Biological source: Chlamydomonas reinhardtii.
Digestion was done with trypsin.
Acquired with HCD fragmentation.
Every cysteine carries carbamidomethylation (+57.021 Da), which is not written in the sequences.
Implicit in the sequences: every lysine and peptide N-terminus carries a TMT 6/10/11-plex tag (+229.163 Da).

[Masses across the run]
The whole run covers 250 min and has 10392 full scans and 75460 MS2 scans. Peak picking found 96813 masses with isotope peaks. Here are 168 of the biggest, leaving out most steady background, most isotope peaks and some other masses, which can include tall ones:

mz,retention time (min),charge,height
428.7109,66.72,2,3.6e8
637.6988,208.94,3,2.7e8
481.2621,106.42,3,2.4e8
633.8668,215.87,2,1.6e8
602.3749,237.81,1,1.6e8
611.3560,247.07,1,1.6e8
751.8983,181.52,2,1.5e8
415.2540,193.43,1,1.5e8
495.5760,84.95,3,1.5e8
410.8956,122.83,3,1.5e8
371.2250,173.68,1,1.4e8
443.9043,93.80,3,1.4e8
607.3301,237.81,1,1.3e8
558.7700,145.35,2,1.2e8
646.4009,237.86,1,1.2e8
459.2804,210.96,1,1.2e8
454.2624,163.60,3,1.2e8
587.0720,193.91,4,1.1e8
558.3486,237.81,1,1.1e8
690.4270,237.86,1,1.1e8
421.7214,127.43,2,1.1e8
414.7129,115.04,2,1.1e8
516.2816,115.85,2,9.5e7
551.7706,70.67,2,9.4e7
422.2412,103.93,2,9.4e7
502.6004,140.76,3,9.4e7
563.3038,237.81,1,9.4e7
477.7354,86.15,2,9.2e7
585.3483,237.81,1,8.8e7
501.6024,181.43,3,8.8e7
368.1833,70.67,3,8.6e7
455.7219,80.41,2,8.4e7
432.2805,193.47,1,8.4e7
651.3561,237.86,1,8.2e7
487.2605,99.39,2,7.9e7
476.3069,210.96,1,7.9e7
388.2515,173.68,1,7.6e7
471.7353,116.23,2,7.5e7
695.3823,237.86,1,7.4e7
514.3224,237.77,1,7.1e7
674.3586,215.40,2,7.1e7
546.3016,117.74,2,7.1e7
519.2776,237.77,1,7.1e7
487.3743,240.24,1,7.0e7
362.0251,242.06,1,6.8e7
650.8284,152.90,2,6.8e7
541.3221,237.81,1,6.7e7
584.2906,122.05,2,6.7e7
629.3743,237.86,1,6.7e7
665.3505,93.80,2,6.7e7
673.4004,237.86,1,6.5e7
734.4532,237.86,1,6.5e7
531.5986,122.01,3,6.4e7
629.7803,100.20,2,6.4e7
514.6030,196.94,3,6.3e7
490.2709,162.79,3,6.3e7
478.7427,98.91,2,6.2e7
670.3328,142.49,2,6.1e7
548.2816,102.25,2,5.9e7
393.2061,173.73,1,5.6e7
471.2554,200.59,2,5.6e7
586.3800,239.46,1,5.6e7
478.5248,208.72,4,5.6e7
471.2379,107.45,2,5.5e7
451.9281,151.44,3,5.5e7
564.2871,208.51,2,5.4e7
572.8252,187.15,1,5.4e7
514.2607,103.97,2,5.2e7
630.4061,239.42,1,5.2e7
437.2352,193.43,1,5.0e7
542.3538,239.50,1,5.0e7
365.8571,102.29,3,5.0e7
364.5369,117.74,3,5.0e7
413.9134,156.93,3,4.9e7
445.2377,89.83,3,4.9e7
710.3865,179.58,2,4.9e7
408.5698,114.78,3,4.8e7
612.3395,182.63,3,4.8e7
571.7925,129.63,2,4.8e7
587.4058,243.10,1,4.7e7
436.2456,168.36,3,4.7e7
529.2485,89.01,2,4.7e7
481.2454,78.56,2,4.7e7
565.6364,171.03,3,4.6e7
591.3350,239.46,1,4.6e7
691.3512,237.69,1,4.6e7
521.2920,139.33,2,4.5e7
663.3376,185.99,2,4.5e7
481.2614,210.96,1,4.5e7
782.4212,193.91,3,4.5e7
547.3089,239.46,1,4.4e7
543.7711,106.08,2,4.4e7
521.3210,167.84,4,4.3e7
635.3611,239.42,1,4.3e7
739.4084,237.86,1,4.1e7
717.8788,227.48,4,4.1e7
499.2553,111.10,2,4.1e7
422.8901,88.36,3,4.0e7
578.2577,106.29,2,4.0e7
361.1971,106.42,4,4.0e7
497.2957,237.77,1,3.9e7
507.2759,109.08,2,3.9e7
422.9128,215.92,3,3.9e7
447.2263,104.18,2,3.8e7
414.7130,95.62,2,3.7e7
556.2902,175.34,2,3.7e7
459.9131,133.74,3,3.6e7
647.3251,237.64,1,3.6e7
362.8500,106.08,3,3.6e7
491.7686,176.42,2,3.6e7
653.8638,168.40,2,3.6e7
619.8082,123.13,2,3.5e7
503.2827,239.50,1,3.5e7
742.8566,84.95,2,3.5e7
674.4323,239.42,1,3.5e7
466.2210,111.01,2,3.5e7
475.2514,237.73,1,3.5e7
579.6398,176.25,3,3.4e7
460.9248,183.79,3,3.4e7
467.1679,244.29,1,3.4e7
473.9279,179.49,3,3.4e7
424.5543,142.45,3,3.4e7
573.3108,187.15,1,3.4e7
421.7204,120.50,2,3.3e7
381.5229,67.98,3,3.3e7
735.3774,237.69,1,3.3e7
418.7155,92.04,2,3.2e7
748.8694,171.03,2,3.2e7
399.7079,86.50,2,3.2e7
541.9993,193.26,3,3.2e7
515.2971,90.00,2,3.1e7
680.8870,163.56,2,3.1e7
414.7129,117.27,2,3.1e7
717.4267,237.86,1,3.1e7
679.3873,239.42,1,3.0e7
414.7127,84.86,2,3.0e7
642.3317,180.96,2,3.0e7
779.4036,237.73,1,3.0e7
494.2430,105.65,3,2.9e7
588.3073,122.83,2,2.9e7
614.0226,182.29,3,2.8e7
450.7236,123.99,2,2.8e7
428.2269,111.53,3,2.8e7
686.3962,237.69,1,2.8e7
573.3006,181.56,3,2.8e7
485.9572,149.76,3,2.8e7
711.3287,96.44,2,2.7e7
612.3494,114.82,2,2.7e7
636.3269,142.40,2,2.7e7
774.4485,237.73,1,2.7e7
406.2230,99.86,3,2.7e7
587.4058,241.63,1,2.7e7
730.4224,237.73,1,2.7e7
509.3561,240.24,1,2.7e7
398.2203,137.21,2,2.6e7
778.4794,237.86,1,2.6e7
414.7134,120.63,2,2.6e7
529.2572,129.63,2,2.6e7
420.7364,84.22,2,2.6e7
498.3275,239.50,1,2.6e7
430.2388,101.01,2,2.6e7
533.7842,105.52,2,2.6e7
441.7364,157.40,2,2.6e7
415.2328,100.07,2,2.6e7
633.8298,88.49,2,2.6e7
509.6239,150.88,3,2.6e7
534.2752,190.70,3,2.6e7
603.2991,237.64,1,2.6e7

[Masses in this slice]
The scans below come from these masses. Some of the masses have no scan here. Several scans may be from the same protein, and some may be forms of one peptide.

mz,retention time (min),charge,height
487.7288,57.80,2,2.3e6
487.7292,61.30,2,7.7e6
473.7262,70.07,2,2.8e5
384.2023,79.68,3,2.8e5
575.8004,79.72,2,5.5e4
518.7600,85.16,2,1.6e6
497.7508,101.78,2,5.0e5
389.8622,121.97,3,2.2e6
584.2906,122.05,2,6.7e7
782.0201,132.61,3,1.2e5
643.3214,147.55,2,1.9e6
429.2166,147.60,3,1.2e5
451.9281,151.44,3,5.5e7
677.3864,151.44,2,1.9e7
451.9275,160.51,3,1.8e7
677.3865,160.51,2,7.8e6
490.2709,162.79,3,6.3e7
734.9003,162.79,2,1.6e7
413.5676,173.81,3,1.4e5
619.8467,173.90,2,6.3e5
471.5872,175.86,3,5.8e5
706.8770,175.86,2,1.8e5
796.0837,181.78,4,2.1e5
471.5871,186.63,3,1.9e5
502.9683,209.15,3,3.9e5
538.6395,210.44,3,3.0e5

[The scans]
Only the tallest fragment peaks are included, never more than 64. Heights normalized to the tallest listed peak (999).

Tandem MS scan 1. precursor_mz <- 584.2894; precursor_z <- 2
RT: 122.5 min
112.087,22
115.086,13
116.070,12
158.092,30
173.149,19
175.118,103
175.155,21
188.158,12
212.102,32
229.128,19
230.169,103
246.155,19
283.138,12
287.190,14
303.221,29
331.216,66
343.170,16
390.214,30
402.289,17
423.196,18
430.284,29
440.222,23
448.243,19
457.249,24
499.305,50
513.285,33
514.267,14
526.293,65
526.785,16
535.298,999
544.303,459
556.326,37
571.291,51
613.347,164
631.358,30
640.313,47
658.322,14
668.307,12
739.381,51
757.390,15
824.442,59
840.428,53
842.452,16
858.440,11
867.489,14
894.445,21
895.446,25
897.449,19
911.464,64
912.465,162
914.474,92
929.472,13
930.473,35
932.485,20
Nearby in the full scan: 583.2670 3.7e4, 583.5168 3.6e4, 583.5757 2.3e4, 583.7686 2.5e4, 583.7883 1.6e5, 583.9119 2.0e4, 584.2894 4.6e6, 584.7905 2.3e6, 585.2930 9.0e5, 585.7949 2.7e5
Possible sequences:
1. TVS(+79.97)GGPNAR	near certain, 98%
Peak identities:
m/z 175.118: y1
m/z 246.155: y2
m/z 457.249: y4
m/z 229.128: y4^2
m/z 514.267: y5
m/z 571.291: y6
m/z 331.216: b1
m/z 430.284: b2
m/z 158.092: y1-NH3
m/z 343.170: y3-NH3
m/z 440.222: y4-NH3
m/z 640.313: y7-H3PO4
m/z 739.381: y8-H3PO4
m/z 499.305: b3-H3PO4
m/z 556.326: b4-H3PO4
m/z 613.347: b5-H3PO4
m/z 824.442: b7-H3PO4
m/z 303.221: a1
m/z 402.289: a2
m/z 535.298: p-H3PO4^2
m/z 212.102: internal-PN
m/z 283.138: internal-PNA
m/z 112.087: imm(R-NH3)
m/z 230.169: cleaved tag

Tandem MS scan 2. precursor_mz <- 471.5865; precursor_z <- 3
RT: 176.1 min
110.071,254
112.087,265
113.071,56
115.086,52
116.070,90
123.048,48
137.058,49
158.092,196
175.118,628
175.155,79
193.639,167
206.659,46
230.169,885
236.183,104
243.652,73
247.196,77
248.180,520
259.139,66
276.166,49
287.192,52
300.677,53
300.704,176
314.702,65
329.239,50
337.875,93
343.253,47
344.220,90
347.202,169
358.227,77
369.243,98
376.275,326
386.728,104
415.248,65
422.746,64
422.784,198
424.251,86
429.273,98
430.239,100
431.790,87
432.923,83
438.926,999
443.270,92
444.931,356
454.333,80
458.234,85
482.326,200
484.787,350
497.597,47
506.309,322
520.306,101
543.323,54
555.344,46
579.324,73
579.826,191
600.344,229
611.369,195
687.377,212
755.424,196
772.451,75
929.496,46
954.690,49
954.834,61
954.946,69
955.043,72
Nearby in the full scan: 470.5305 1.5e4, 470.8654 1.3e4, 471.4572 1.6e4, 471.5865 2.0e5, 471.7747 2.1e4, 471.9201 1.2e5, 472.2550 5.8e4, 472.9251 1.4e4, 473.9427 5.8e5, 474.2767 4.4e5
Possible sequences:
1. RLESGLT(+79.97)ATR	near certain, 99%
Peak identities:
m/z 175.118: y1
m/z 276.166: y2
m/z 347.202: y3
m/z 193.639: b1^2
m/z 314.702: b3^2
m/z 772.451: b5
m/z 386.728: b5^2
m/z 443.270: b6^2
m/z 158.092: y1-NH3
m/z 259.139: y2-NH3
m/z 430.239: y4-H3PO4
m/z 543.323: y5-H3PO4
m/z 600.344: y6-H3PO4
m/z 300.677: y6-H3PO4^2
m/z 687.377: y7-H3PO4
m/z 929.496: y9-H3PO4
m/z 482.326: b2-NH3
m/z 611.369: b3-NH3
m/z 755.424: b5-NH3
m/z 484.787: b7-H3PO4^2
m/z 520.306: b8-H3PO4^2
m/z 438.926: p-H3PO4^3
m/z 112.087: imm(R-NH3)
m/z 230.169: cleaved tag

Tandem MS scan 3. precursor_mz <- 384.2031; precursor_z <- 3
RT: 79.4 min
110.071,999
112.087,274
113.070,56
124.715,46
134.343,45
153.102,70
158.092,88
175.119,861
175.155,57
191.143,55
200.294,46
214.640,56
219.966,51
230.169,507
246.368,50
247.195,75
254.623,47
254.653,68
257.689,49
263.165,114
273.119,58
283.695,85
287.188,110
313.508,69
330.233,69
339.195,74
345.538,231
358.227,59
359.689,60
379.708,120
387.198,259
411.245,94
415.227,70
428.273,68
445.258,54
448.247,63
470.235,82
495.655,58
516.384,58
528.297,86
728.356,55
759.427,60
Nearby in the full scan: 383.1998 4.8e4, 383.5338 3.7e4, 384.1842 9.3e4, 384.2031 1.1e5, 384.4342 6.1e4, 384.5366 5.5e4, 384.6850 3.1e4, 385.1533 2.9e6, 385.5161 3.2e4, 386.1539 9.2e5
Possible sequences:
1. GAST(+79.97)PPRR	very likely, 95%
Peak identities:
m/z 175.119: y1
m/z 428.273: y3
m/z 214.640: y3^2
m/z 263.165: y4^2
m/z 287.188: b1
m/z 358.227: b2
m/z 445.258: b3
m/z 158.092: y1-NH3
m/z 411.245: y3-NH3
m/z 254.653: y4-NH3^2
m/z 528.297: b4-H3PO4
m/z 330.233: a2
m/z 112.087: imm(R-NH3)
m/z 230.169: cleaved tag

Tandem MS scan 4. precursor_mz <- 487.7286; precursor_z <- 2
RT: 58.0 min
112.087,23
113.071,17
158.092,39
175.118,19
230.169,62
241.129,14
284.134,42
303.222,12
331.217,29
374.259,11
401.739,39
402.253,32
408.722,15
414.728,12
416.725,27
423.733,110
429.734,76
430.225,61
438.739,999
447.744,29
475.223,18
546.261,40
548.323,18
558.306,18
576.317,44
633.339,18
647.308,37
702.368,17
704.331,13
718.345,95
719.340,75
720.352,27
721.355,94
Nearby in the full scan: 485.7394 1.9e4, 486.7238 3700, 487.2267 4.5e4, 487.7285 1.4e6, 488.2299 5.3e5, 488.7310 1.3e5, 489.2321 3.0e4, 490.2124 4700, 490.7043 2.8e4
Possible sequences:
1. TASSGS(+79.97)R	likely, 75%
Peak identities:
m/z 175.118: y1
m/z 331.217: b1
m/z 402.253: b2
m/z 576.317: b4
m/z 633.339: b5
m/z 158.092: y1-NH3
m/z 475.223: y5-H3PO4
m/z 546.261: y6-H3PO4
m/z 558.306: b4-H2O
m/z 303.222: a1
m/z 374.259: a2
m/z 548.323: a4
m/z 438.739: p-H3PO4^2
m/z 112.087: imm(R-NH3)
m/z 230.169: cleaved tag

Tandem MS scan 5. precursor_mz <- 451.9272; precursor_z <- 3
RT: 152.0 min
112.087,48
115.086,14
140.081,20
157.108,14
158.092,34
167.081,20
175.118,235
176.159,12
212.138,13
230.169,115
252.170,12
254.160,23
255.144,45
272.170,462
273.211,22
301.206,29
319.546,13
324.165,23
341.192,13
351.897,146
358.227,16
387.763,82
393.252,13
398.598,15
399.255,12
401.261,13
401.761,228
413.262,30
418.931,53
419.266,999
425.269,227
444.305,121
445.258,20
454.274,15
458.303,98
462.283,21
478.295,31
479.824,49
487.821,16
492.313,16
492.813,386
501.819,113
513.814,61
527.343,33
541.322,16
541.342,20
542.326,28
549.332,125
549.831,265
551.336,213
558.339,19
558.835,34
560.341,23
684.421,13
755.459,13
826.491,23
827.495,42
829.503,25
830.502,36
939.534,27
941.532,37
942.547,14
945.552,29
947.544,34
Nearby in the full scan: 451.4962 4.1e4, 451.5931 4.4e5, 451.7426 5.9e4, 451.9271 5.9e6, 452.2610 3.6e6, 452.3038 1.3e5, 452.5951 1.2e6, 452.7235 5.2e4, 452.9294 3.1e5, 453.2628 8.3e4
Possible sequences:
1. AGSKLS(+79.97)PR	near certain, 99%
Peak identities:
m/z 175.118: y1
m/z 272.170: y2
m/z 301.206: b1
m/z 358.227: b2
m/z 445.258: b3
m/z 401.761: b4^2
m/z 458.303: b5^2
m/z 157.108: y1-H2O
m/z 158.092: y1-NH3
m/z 254.160: y2-H2O
m/z 255.144: y2-NH3
m/z 341.192: y3-H3PO4
m/z 454.274: y4-H3PO4
m/z 478.295: y7-H3PO4^2
m/z 393.252: b4-NH3^2
m/z 492.813: b6-H3PO4^2
m/z 541.342: b7-H3PO4^2
m/z 273.211: a1
m/z 419.266: p-H3PO4^3
m/z 112.087: imm(R-NH3)
m/z 230.169: cleaved tag

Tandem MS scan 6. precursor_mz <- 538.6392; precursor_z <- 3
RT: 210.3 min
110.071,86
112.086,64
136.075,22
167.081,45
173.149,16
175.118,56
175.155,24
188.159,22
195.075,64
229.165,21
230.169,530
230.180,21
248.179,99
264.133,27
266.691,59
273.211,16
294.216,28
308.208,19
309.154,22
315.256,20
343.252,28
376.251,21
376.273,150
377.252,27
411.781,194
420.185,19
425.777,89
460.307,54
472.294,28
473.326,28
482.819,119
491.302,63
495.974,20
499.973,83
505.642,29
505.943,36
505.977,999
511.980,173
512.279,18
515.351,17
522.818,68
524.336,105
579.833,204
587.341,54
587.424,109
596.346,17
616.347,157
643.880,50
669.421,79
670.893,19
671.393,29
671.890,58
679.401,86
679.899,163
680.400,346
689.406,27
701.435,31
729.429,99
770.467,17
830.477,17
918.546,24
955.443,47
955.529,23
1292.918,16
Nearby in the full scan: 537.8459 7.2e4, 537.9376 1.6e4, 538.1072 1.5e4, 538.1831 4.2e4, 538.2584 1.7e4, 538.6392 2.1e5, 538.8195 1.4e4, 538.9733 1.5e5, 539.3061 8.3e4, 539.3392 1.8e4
Possible sequences:
1. LESGLTAT(+79.97)RK	very likely, 95%
Peak identities:
m/z 376.273: y1
m/z 266.691: y2^2
m/z 343.252: b1
m/z 472.294: b2
m/z 616.347: b4
m/z 729.429: b5
m/z 830.477: b6
m/z 515.351: y2-NH3
m/z 308.208: y3-H3PO4^2
m/z 522.818: y8-H3PO4^2
m/z 587.341: y9-H3PO4^2
m/z 315.256: a1
m/z 701.435: a5
m/z 505.977: p-H3PO4^3
m/z 112.086: imm(R-NH3)
m/z 230.169: cleaved tag

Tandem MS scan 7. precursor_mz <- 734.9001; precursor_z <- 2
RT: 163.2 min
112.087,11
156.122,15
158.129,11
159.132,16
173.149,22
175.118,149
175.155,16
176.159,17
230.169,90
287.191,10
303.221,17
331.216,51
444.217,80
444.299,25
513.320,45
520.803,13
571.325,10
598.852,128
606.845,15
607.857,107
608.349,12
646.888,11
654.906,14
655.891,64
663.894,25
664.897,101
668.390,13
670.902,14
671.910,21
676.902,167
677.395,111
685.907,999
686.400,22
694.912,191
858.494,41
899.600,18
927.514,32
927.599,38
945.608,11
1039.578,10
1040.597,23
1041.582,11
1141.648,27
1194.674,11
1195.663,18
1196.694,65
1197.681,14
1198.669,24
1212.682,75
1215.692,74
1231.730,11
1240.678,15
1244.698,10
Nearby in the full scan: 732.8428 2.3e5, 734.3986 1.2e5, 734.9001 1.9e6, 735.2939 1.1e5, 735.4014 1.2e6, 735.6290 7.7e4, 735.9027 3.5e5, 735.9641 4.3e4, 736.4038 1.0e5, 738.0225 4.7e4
Possible sequences:
1. TLS(+79.97)GKPGDR	near certain, 98%
Peak identities:
m/z 175.118: y1
m/z 444.217: y4
m/z 858.494: y6
m/z 331.216: b1
m/z 444.299: b2
m/z 927.514: y7-H3PO4
m/z 1040.597: y8-H3PO4
m/z 520.803: y8-H3PO4^2
m/z 513.320: b3-H3PO4
m/z 927.599: b5-H3PO4
m/z 1196.694: b8-H3PO4
m/z 598.852: b8-H3PO4^2
m/z 303.221: a1
m/z 685.907: p-H3PO4^2
m/z 112.087: imm(R-NH3)
m/z 230.169: cleaved tag

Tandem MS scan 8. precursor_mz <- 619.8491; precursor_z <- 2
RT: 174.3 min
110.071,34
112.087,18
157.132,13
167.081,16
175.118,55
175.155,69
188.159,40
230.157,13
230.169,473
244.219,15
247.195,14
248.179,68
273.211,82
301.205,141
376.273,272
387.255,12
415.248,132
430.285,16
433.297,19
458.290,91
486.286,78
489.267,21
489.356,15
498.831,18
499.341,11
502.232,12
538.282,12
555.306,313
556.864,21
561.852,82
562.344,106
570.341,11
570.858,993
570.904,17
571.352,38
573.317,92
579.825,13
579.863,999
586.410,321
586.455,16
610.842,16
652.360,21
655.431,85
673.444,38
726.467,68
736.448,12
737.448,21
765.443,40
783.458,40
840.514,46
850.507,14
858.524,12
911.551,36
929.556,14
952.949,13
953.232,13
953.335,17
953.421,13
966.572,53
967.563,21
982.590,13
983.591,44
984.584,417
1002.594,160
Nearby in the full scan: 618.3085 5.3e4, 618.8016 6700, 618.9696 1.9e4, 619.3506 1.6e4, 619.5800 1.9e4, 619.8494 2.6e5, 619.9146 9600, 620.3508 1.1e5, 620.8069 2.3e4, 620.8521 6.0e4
Possible sequences:
1. ANAS(+79.97)PIK	near certain, 99%
Peak identities:
m/z 376.273: y1
m/z 489.356: y2
m/z 586.410: y3
m/z 301.205: b1
m/z 415.248: b2
m/z 486.286: b3
m/z 655.431: y4-H3PO4
m/z 726.467: y5-H3PO4
m/z 840.514: y6-H3PO4
m/z 555.306: b4-H3PO4
m/z 652.360: b5-H3PO4
m/z 765.443: b6-H3PO4
m/z 273.211: a1
m/z 387.255: a2
m/z 458.290: a3
m/z 570.858: p-H3PO4^2
m/z 610.842: p-H2O^2
m/z 230.169: cleaved tag

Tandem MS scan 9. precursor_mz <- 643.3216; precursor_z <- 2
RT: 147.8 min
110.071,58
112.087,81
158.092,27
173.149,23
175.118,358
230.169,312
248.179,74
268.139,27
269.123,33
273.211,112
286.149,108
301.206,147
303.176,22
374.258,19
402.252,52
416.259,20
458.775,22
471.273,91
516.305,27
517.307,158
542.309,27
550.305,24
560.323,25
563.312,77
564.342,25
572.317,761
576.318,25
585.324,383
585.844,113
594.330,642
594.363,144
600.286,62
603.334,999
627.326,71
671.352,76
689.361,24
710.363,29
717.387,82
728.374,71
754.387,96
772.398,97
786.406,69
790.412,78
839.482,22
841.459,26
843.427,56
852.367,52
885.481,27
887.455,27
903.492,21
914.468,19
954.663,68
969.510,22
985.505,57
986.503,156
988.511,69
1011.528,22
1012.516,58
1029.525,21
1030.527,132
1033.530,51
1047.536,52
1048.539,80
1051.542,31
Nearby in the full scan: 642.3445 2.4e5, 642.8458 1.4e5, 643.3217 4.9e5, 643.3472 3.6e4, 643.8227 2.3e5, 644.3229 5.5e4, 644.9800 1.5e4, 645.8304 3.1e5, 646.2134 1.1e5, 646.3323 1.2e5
Possible sequences:
1. ATS(+79.97)AETIQR	near certain, 99%
Peak identities:
m/z 175.118: y1
m/z 303.176: y2
m/z 416.259: y3
m/z 517.307: y4
m/z 717.387: y6
m/z 301.206: b1
m/z 402.252: b2
m/z 158.092: y1-NH3
m/z 286.149: y2-NH3
m/z 786.406: y7-H3PO4
m/z 887.455: y8-H3PO4
m/z 471.273: b3-H3PO4
m/z 542.309: b4-H3PO4
m/z 671.352: b5-H3PO4
m/z 772.398: b6-H3PO4
m/z 852.367: b6-H2O
m/z 885.481: b7-H3PO4
m/z 273.211: a1
m/z 374.258: a2
m/z 594.330: p-H3PO4^2
m/z 112.087: imm(R-NH3)
m/z 230.169: cleaved tag

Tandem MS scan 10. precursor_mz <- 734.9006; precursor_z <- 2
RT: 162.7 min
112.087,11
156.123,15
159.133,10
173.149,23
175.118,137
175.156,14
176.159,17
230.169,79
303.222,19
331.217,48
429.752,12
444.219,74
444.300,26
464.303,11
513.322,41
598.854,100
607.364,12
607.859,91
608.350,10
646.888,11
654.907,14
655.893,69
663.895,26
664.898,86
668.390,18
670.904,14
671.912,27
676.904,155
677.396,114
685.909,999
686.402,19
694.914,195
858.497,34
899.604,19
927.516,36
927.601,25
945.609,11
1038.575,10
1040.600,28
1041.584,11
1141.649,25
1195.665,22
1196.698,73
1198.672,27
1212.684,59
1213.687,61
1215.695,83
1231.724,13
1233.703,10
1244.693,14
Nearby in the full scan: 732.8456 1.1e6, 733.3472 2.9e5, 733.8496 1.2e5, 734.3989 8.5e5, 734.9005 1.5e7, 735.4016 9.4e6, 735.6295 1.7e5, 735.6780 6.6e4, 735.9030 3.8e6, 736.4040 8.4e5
The same precursor as scan 7. Shared peaks include that scan's b1, b2, y1, y4 and y6.
Possible sequences:
1. TLS(+79.97)GKPGDR	near certain, 99%
Peak identities:
m/z 175.118: y1
m/z 444.219: y4
m/z 858.497: y6
m/z 429.752: y6^2
m/z 331.217: b1
m/z 444.300: b2
m/z 927.516: y7-H3PO4
m/z 1040.600: y8-H3PO4
m/z 513.322: b3-H3PO4
m/z 927.601: b5-H3PO4
m/z 464.303: b5-H3PO4^2
m/z 1196.698: b8-H3PO4
m/z 598.854: b8-H3PO4^2
m/z 303.222: a1
m/z 685.909: p-H3PO4^2
m/z 112.087: imm(R-NH3)
m/z 230.169: cleaved tag

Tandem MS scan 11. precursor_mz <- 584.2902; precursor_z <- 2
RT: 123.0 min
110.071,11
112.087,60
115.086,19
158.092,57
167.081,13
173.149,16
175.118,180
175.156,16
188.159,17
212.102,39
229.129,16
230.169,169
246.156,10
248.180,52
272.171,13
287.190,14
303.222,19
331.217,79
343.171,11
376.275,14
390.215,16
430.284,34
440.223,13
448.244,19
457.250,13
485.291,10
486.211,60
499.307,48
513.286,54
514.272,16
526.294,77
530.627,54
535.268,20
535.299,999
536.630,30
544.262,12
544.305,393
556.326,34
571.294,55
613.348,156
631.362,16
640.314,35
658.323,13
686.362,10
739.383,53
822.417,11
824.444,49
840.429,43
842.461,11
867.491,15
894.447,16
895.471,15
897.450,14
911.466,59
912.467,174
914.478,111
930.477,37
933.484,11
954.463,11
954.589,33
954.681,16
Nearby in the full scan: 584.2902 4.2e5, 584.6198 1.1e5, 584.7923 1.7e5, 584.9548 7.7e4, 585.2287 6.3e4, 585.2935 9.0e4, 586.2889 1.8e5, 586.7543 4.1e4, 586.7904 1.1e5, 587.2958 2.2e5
The same precursor as scan 1. The peaks in common include that scan's b1, b2, y1, y2, y4, y4^2, y5 and y6.
Possible sequences:
1. TVS(+79.97)GGPNAR	near certain, 99%
Peak identities:
m/z 175.118: y1
m/z 246.156: y2
m/z 457.250: y4
m/z 229.129: y4^2
m/z 514.272: y5
m/z 571.294: y6
m/z 331.217: b1
m/z 430.284: b2
m/z 158.092: y1-NH3
m/z 343.171: y3-NH3
m/z 440.223: y4-NH3
m/z 640.314: y7-H3PO4
m/z 739.383: y8-H3PO4
m/z 499.307: b3-H3PO4
m/z 556.326: b4-H3PO4
m/z 613.348: b5-H3PO4
m/z 824.444: b7-H3PO4
m/z 303.222: a1
m/z 535.299: p-H3PO4^2
m/z 212.102: internal-PN
m/z 112.087: imm(R-NH3)
m/z 230.169: cleaved tag

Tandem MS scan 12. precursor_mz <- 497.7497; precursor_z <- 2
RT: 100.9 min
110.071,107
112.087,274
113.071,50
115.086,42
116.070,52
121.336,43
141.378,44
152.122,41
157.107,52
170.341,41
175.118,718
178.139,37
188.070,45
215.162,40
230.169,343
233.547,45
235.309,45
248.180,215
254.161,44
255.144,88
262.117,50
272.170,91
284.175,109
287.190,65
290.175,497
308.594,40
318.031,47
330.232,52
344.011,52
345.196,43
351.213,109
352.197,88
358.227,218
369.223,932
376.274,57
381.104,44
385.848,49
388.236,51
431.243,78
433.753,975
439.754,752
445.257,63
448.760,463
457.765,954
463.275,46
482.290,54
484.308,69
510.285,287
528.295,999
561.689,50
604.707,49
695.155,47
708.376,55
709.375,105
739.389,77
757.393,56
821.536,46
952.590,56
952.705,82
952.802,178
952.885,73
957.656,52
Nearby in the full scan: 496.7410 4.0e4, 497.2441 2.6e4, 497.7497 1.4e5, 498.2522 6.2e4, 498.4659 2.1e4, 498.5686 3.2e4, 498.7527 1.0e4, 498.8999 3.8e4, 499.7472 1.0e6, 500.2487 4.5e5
Relative to scan 3, the neutral mass is about 156.10 Da lighter. Shared peaks include scan 3's b1, b2, b3 and y1. Moved by the same mass: that scan's y3 to 272.170 (y2 here).
Possible sequences:
1. GAST(+79.97)PPR	likely, 80%
Peak identities:
m/z 175.118: y1
m/z 272.170: y2
m/z 369.223: y3
m/z 287.190: b1
m/z 358.227: b2
m/z 445.257: b3
m/z 157.107: y1-H2O
m/z 254.161: y2-H2O
m/z 255.144: y2-NH3
m/z 351.213: y3-H2O
m/z 352.197: y3-NH3
m/z 528.295: b4-H3PO4
m/z 330.232: a2
m/z 448.760: p-H3PO4^2
m/z 112.087: imm(R-NH3)
m/z 230.169: cleaved tag

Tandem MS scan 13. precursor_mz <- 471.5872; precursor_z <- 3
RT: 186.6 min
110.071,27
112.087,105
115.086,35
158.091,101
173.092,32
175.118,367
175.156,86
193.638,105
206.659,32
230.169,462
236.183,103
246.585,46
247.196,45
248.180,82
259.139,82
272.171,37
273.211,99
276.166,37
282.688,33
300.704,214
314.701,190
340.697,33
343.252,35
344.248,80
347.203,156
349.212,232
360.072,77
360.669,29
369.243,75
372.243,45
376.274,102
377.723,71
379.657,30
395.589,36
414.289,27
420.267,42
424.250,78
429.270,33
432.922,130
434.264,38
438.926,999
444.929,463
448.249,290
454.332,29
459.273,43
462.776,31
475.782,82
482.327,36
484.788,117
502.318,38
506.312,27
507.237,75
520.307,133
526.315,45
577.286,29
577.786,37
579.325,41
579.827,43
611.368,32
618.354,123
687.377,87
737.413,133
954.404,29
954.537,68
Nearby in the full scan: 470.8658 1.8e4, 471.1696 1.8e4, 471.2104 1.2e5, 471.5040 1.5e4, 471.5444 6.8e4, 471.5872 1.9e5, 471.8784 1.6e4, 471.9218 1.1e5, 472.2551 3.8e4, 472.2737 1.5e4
Same precursor as scan 2, but 10 min later. A modification may sit on another residue here, which would move the fragments between the two sites. Recurring here: scan 2's b1^2, b3^2, y1, y2 and y3.
Possible sequences:
1. RLES(+79.97)GLTATR	near certain, 99%
Peak identities:
m/z 175.118: y1
m/z 276.166: y2
m/z 347.203: y3
m/z 448.249: y4
m/z 618.354: y6
m/z 193.638: b1^2
m/z 314.701: b3^2
m/z 158.091: y1-NH3
m/z 259.139: y2-NH3
m/z 687.377: y7-H3PO4
m/z 482.327: b2-NH3
m/z 611.368: b3-NH3
m/z 349.212: b4-H3PO4^2
m/z 377.723: b5-H3PO4^2
m/z 434.264: b6-H3PO4^2
m/z 484.788: b7-H3PO4^2
m/z 520.307: b8-H3PO4^2
m/z 438.926: p-H3PO4^3
m/z 173.092: internal-TA
m/z 112.087: imm(R-NH3)
m/z 230.169: cleaved tag

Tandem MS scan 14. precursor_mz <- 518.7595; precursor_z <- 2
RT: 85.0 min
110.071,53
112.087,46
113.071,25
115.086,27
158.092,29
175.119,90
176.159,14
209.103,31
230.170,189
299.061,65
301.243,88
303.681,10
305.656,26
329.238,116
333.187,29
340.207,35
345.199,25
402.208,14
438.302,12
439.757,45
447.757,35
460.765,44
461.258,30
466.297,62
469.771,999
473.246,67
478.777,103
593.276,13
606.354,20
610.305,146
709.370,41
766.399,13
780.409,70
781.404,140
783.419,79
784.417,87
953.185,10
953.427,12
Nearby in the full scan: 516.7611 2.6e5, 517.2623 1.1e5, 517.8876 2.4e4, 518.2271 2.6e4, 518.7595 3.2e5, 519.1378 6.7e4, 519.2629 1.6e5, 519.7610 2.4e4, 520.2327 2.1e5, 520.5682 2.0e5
Possible sequences:
1. VHAS(+79.97)TGR	near certain, 99%
Peak identities:
m/z 175.119: y1
m/z 333.187: y3
m/z 329.238: b1
m/z 466.297: b2
m/z 158.092: y1-NH3
m/z 402.208: y4-H3PO4
m/z 473.246: y5-H3PO4
m/z 610.305: y6-H3PO4
m/z 305.656: y6-H3PO4^2
m/z 606.354: b4-H3PO4
m/z 303.681: b4-H3PO4^2
m/z 301.243: a1
m/z 438.302: a2
m/z 469.771: p-H3PO4^2
m/z 209.103: internal-HA
m/z 110.071: imm(H)
m/z 112.087: imm(R-NH3)
m/z 230.170: cleaved tag

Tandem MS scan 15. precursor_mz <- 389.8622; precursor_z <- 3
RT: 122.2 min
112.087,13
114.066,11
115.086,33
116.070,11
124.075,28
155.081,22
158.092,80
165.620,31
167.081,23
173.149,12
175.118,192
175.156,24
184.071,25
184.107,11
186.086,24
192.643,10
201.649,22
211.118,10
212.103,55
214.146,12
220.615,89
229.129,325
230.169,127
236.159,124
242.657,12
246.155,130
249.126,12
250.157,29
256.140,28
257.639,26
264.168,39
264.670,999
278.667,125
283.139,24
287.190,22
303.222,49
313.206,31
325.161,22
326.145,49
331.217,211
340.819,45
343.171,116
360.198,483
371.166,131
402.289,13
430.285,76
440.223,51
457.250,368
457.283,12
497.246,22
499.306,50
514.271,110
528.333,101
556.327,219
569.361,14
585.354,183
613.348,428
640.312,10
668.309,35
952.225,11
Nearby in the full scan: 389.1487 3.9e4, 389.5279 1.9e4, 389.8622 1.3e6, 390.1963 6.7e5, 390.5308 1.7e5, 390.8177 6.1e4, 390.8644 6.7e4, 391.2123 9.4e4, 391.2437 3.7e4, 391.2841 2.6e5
The same neutral mass as scan 1, at another charge and at about the same time. Recurring here: scan 1's b1, b2, y1, y2, y4, y4^2 and y5.
Possible sequences:
1. TVS(+79.97)GGPNAR	near certain, 99%
Peak identities:
m/z 175.118: y1
m/z 246.155: y2
m/z 360.198: y3
m/z 457.250: y4
m/z 229.129: y4^2
m/z 514.271: y5
m/z 257.639: y5^2
m/z 331.217: b1
m/z 430.285: b2
m/z 158.092: y1-NH3
m/z 343.171: y3-NH3
m/z 440.223: y4-NH3
m/z 220.615: y4-NH3^2
m/z 497.246: y5-NH3
m/z 249.126: y5-NH3^2
m/z 640.312: y7-H3PO4
m/z 499.306: b3-H3PO4
m/z 556.327: b4-H3PO4
m/z 613.348: b5-H3PO4
m/z 303.222: a1
m/z 402.289: a2
m/z 155.081: internal-GP
m/z 184.107: internal-PN-CO
m/z 186.086: internal-NA
m/z 212.103: internal-PN
m/z 283.139: internal-PNA
m/z 326.145: internal-GGPN
m/z 112.087: imm(R-NH3)
m/z 230.169: cleaved tag

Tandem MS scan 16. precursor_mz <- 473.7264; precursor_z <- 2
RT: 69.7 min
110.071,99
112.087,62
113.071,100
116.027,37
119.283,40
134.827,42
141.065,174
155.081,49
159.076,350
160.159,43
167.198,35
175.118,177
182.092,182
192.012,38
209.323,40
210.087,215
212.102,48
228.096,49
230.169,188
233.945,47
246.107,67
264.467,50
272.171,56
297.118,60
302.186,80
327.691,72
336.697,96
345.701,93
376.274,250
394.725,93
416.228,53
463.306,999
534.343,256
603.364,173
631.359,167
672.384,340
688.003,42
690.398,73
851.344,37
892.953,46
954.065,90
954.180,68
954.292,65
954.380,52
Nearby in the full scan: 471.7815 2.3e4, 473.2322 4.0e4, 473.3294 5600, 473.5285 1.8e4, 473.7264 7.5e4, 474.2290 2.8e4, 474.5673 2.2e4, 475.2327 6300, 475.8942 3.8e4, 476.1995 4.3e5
Possible sequences: none found

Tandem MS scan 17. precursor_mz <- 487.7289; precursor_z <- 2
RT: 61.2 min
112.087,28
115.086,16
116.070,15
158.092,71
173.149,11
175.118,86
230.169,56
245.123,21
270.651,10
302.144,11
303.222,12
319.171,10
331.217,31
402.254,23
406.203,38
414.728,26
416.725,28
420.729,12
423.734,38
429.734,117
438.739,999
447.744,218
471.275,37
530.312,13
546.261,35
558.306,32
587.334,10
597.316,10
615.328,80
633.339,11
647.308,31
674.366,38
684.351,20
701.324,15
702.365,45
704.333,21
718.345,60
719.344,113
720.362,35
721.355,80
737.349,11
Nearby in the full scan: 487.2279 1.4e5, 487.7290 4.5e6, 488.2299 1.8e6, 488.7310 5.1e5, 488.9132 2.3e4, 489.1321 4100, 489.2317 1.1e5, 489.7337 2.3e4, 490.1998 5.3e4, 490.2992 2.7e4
Possible sequences:
1. TAS(+79.97)SGSR	very likely, 95%
Peak identities:
m/z 175.118: y1
m/z 319.171: y3
m/z 406.203: y4
m/z 331.217: b1
m/z 402.254: b2
m/z 158.092: y1-NH3
m/z 245.123: y2-NH3
m/z 302.144: y3-NH3
m/z 546.261: y6-H3PO4
m/z 471.275: b3-H3PO4
m/z 558.306: b4-H3PO4
m/z 615.328: b5-H3PO4
m/z 702.365: b6-H3PO4
m/z 303.222: a1
m/z 438.739: p-H3PO4^2
m/z 112.087: imm(R-NH3)
m/z 230.169: cleaved tag

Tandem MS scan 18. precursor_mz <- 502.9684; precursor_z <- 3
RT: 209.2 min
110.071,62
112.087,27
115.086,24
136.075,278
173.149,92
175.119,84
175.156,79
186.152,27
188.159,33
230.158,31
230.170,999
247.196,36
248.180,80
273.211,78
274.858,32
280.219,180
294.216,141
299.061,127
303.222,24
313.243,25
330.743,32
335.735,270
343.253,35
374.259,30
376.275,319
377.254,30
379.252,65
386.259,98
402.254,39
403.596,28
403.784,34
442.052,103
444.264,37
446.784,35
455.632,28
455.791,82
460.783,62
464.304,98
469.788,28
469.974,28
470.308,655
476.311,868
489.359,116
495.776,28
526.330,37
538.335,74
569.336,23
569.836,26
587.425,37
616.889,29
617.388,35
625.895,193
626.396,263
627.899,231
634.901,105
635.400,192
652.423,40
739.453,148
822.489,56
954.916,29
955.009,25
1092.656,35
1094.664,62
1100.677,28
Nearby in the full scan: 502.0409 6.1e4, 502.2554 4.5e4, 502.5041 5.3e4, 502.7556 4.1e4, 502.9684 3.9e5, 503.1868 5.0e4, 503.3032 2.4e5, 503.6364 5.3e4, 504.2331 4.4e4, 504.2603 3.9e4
Possible sequences: no peptide assigned

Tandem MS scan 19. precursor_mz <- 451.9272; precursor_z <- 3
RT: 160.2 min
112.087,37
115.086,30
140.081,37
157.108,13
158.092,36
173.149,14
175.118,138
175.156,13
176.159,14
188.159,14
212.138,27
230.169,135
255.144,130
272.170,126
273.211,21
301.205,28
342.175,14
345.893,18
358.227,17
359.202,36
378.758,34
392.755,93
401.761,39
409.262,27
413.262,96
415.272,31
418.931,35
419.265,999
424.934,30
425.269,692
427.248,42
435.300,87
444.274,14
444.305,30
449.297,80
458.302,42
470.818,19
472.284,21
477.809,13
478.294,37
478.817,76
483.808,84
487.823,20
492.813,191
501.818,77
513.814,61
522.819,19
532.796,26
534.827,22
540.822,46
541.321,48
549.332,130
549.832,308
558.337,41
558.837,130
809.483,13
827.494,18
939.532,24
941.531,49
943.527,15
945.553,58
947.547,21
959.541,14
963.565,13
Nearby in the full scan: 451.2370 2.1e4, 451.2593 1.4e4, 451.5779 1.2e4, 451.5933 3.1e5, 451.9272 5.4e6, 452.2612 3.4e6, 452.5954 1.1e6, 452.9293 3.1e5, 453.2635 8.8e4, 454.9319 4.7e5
Same precursor as scan 5, but 8 min later. A modification may sit on another residue here, which would move the fragments between the two sites. Shared peaks include scan 5's b1, b2, y1 and y2.
Possible sequences:
1. AGS(+79.97)KLSPR	near certain, 99%
Peak identities:
m/z 175.118: y1
m/z 272.170: y2
m/z 359.202: y3
m/z 472.284: y4
m/z 415.272: y5^2
m/z 301.205: b1
m/z 358.227: b2
m/z 157.108: y1-H2O
m/z 158.092: y1-NH3
m/z 255.144: y2-NH3
m/z 342.175: y3-NH3
m/z 478.294: y7-H3PO4^2
m/z 427.248: b3-H3PO4
m/z 392.755: b4-H3PO4^2
m/z 449.297: b5-H3PO4^2
m/z 492.813: b6-H3PO4^2
m/z 532.796: b6-H2O^2
m/z 273.211: a1
m/z 419.265: p-H3PO4^3
m/z 112.087: imm(R-NH3)
m/z 230.169: cleaved tag

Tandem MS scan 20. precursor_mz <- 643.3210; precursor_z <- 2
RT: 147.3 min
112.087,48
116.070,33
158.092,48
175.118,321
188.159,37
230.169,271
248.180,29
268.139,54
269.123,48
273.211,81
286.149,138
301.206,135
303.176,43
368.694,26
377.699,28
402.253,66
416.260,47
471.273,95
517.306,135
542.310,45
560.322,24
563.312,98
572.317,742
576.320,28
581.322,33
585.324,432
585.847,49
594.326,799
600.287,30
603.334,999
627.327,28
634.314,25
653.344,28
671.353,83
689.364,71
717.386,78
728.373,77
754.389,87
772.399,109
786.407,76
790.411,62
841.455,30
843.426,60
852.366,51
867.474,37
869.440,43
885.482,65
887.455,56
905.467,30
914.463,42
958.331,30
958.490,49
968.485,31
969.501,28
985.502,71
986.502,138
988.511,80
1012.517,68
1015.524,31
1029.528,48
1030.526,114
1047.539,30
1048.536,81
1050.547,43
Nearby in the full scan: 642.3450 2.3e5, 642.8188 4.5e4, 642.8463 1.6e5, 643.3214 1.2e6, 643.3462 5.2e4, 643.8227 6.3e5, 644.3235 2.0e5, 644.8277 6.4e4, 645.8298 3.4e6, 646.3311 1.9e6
The same precursor as scan 9. Shared peaks include scan 9's b1, b2, y1, y2, y3, y4 and y6.
Possible sequences:
1. ATS(+79.97)AETIQR	near certain, 99%
Peak identities:
m/z 175.118: y1
m/z 303.176: y2
m/z 416.260: y3
m/z 517.306: y4
m/z 717.386: y6
m/z 301.206: b1
m/z 402.253: b2
m/z 158.092: y1-NH3
m/z 286.149: y2-NH3
m/z 786.407: y7-H3PO4
m/z 887.455: y8-H3PO4
m/z 471.273: b3-H3PO4
m/z 542.310: b4-H3PO4
m/z 671.353: b5-H3PO4
m/z 772.399: b6-H3PO4
m/z 852.366: b6-H2O
m/z 885.482: b7-H3PO4
m/z 273.211: a1
m/z 594.326: p-H3PO4^2
m/z 634.314: p-H2O^2
m/z 112.087: imm(R-NH3)
m/z 230.169: cleaved tag

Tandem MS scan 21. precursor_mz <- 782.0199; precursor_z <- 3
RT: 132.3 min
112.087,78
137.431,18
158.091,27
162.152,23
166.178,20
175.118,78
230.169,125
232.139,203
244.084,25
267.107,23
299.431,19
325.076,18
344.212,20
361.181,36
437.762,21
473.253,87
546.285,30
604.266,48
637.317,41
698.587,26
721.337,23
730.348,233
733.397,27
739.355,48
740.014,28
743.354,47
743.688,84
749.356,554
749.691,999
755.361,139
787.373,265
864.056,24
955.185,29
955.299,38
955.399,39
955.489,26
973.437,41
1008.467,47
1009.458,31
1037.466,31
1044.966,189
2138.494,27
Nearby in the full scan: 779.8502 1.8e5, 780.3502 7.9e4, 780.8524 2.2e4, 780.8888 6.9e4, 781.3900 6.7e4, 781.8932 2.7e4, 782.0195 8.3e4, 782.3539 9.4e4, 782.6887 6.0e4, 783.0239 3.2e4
Possible sequences:
1. GGEQADGEGGS(+79.97)KEGGEEGR	very likely, 90%
Peak identities:
m/z 175.118: y1
m/z 232.139: y2
m/z 361.181: y3
m/z 604.266: y6
m/z 344.212: b2
m/z 473.253: b3
m/z 787.373: b6
m/z 973.437: b8
m/z 158.091: y1-NH3
m/z 637.317: y11-H3PO4^2
m/z 730.348: y13-H3PO4^2
m/z 749.356: p-H3PO4^3
m/z 112.087: imm(R-NH3)
m/z 230.169: cleaved tag
m/z 749.691: p-H3PO4^3 M+1

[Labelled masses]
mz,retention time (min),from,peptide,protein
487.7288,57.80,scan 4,TASSGS(+79.97)R (uncertain),"Calcium-transporting ATPase (A0A2K3D2Z5), if the peptide is right"
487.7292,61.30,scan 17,TAS(+79.97)SGSR,Calcium-transporting ATPase (A0A2K3D2Z5)
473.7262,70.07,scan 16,not assigned,-
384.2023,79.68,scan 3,GAST(+79.97)PPRR,Uncharacterized protein (A8IS98)
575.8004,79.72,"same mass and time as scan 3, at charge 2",GAST(+79.97)PPRR,Uncharacterized protein (A8IS98)
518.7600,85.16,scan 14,VHAS(+79.97)TGR,Calcium-transporting ATPase (A0A2K3D2Z5)
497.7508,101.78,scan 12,GAST(+79.97)PPR (uncertain),"Uncharacterized protein (A8IS98), if the peptide is right"
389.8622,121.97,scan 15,TVS(+79.97)GGPNAR,Calcium-transporting ATPase (A0A2K3D2Z5)
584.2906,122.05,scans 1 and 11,TVS(+79.97)GGPNAR,Calcium-transporting ATPase (A0A2K3D2Z5)
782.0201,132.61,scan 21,GGEQADGEGGS(+79.97)KEGGEEGR,CFAP44
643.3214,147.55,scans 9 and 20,ATS(+79.97)AETIQR,CFAP99
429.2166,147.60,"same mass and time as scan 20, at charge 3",ATS(+79.97)AETIQR,CFAP99
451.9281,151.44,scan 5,AGSKLS(+79.97)PR,Calcium-transporting ATPase (A0A2K3D2Z5)
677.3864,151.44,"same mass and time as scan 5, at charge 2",AGSKLS(+79.97)PR,Calcium-transporting ATPase (A0A2K3D2Z5)
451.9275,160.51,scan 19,AGS(+79.97)KLSPR,Calcium-transporting ATPase (A0A2K3D2Z5)
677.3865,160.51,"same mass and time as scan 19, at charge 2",AGS(+79.97)KLSPR,Calcium-transporting ATPase (A0A2K3D2Z5)
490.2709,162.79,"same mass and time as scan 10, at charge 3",TLS(+79.97)GKPGDR,Calcium-transporting ATPase (A0A2K3D2Z5)
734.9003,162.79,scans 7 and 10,TLS(+79.97)GKPGDR,Calcium-transporting ATPase (A0A2K3D2Z5)
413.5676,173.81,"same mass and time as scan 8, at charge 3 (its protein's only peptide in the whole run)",ANAS(+79.97)PIK,Uncharacterized protein (A0A2K3DEL0) (rests on one peptide)
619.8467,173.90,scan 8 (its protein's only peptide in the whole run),ANAS(+79.97)PIK,Uncharacterized protein (A0A2K3DEL0) (rests on one peptide)
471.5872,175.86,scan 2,RLESGLT(+79.97)ATR,CFAP44
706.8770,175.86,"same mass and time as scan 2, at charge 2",RLESGLT(+79.97)ATR,CFAP44
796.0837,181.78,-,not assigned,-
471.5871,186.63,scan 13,RLES(+79.97)GLTATR,CFAP44
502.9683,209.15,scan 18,not assigned,-
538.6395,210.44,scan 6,LESGLTAT(+79.97)RK,CFAP44

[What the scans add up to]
- Scans 1, 5, 7, 10, 11, 14, 15, 17 and 19: 5 peptides of Calcium-transporting ATPase (CHLRE_12g505350v5, A0A2K3D2Z5). These scans cover residues 1073-1095 and 1103-1119 of its 1127 residues. Scan 4 may belong here too.
- Scans 2, 6, 13 and 21: 3 peptides of Cilia- and flagella-associated protein 44 (CFAP44, A8J1V4). These scans cover residues 608-626 and 1704-1714 of its 1764 residues.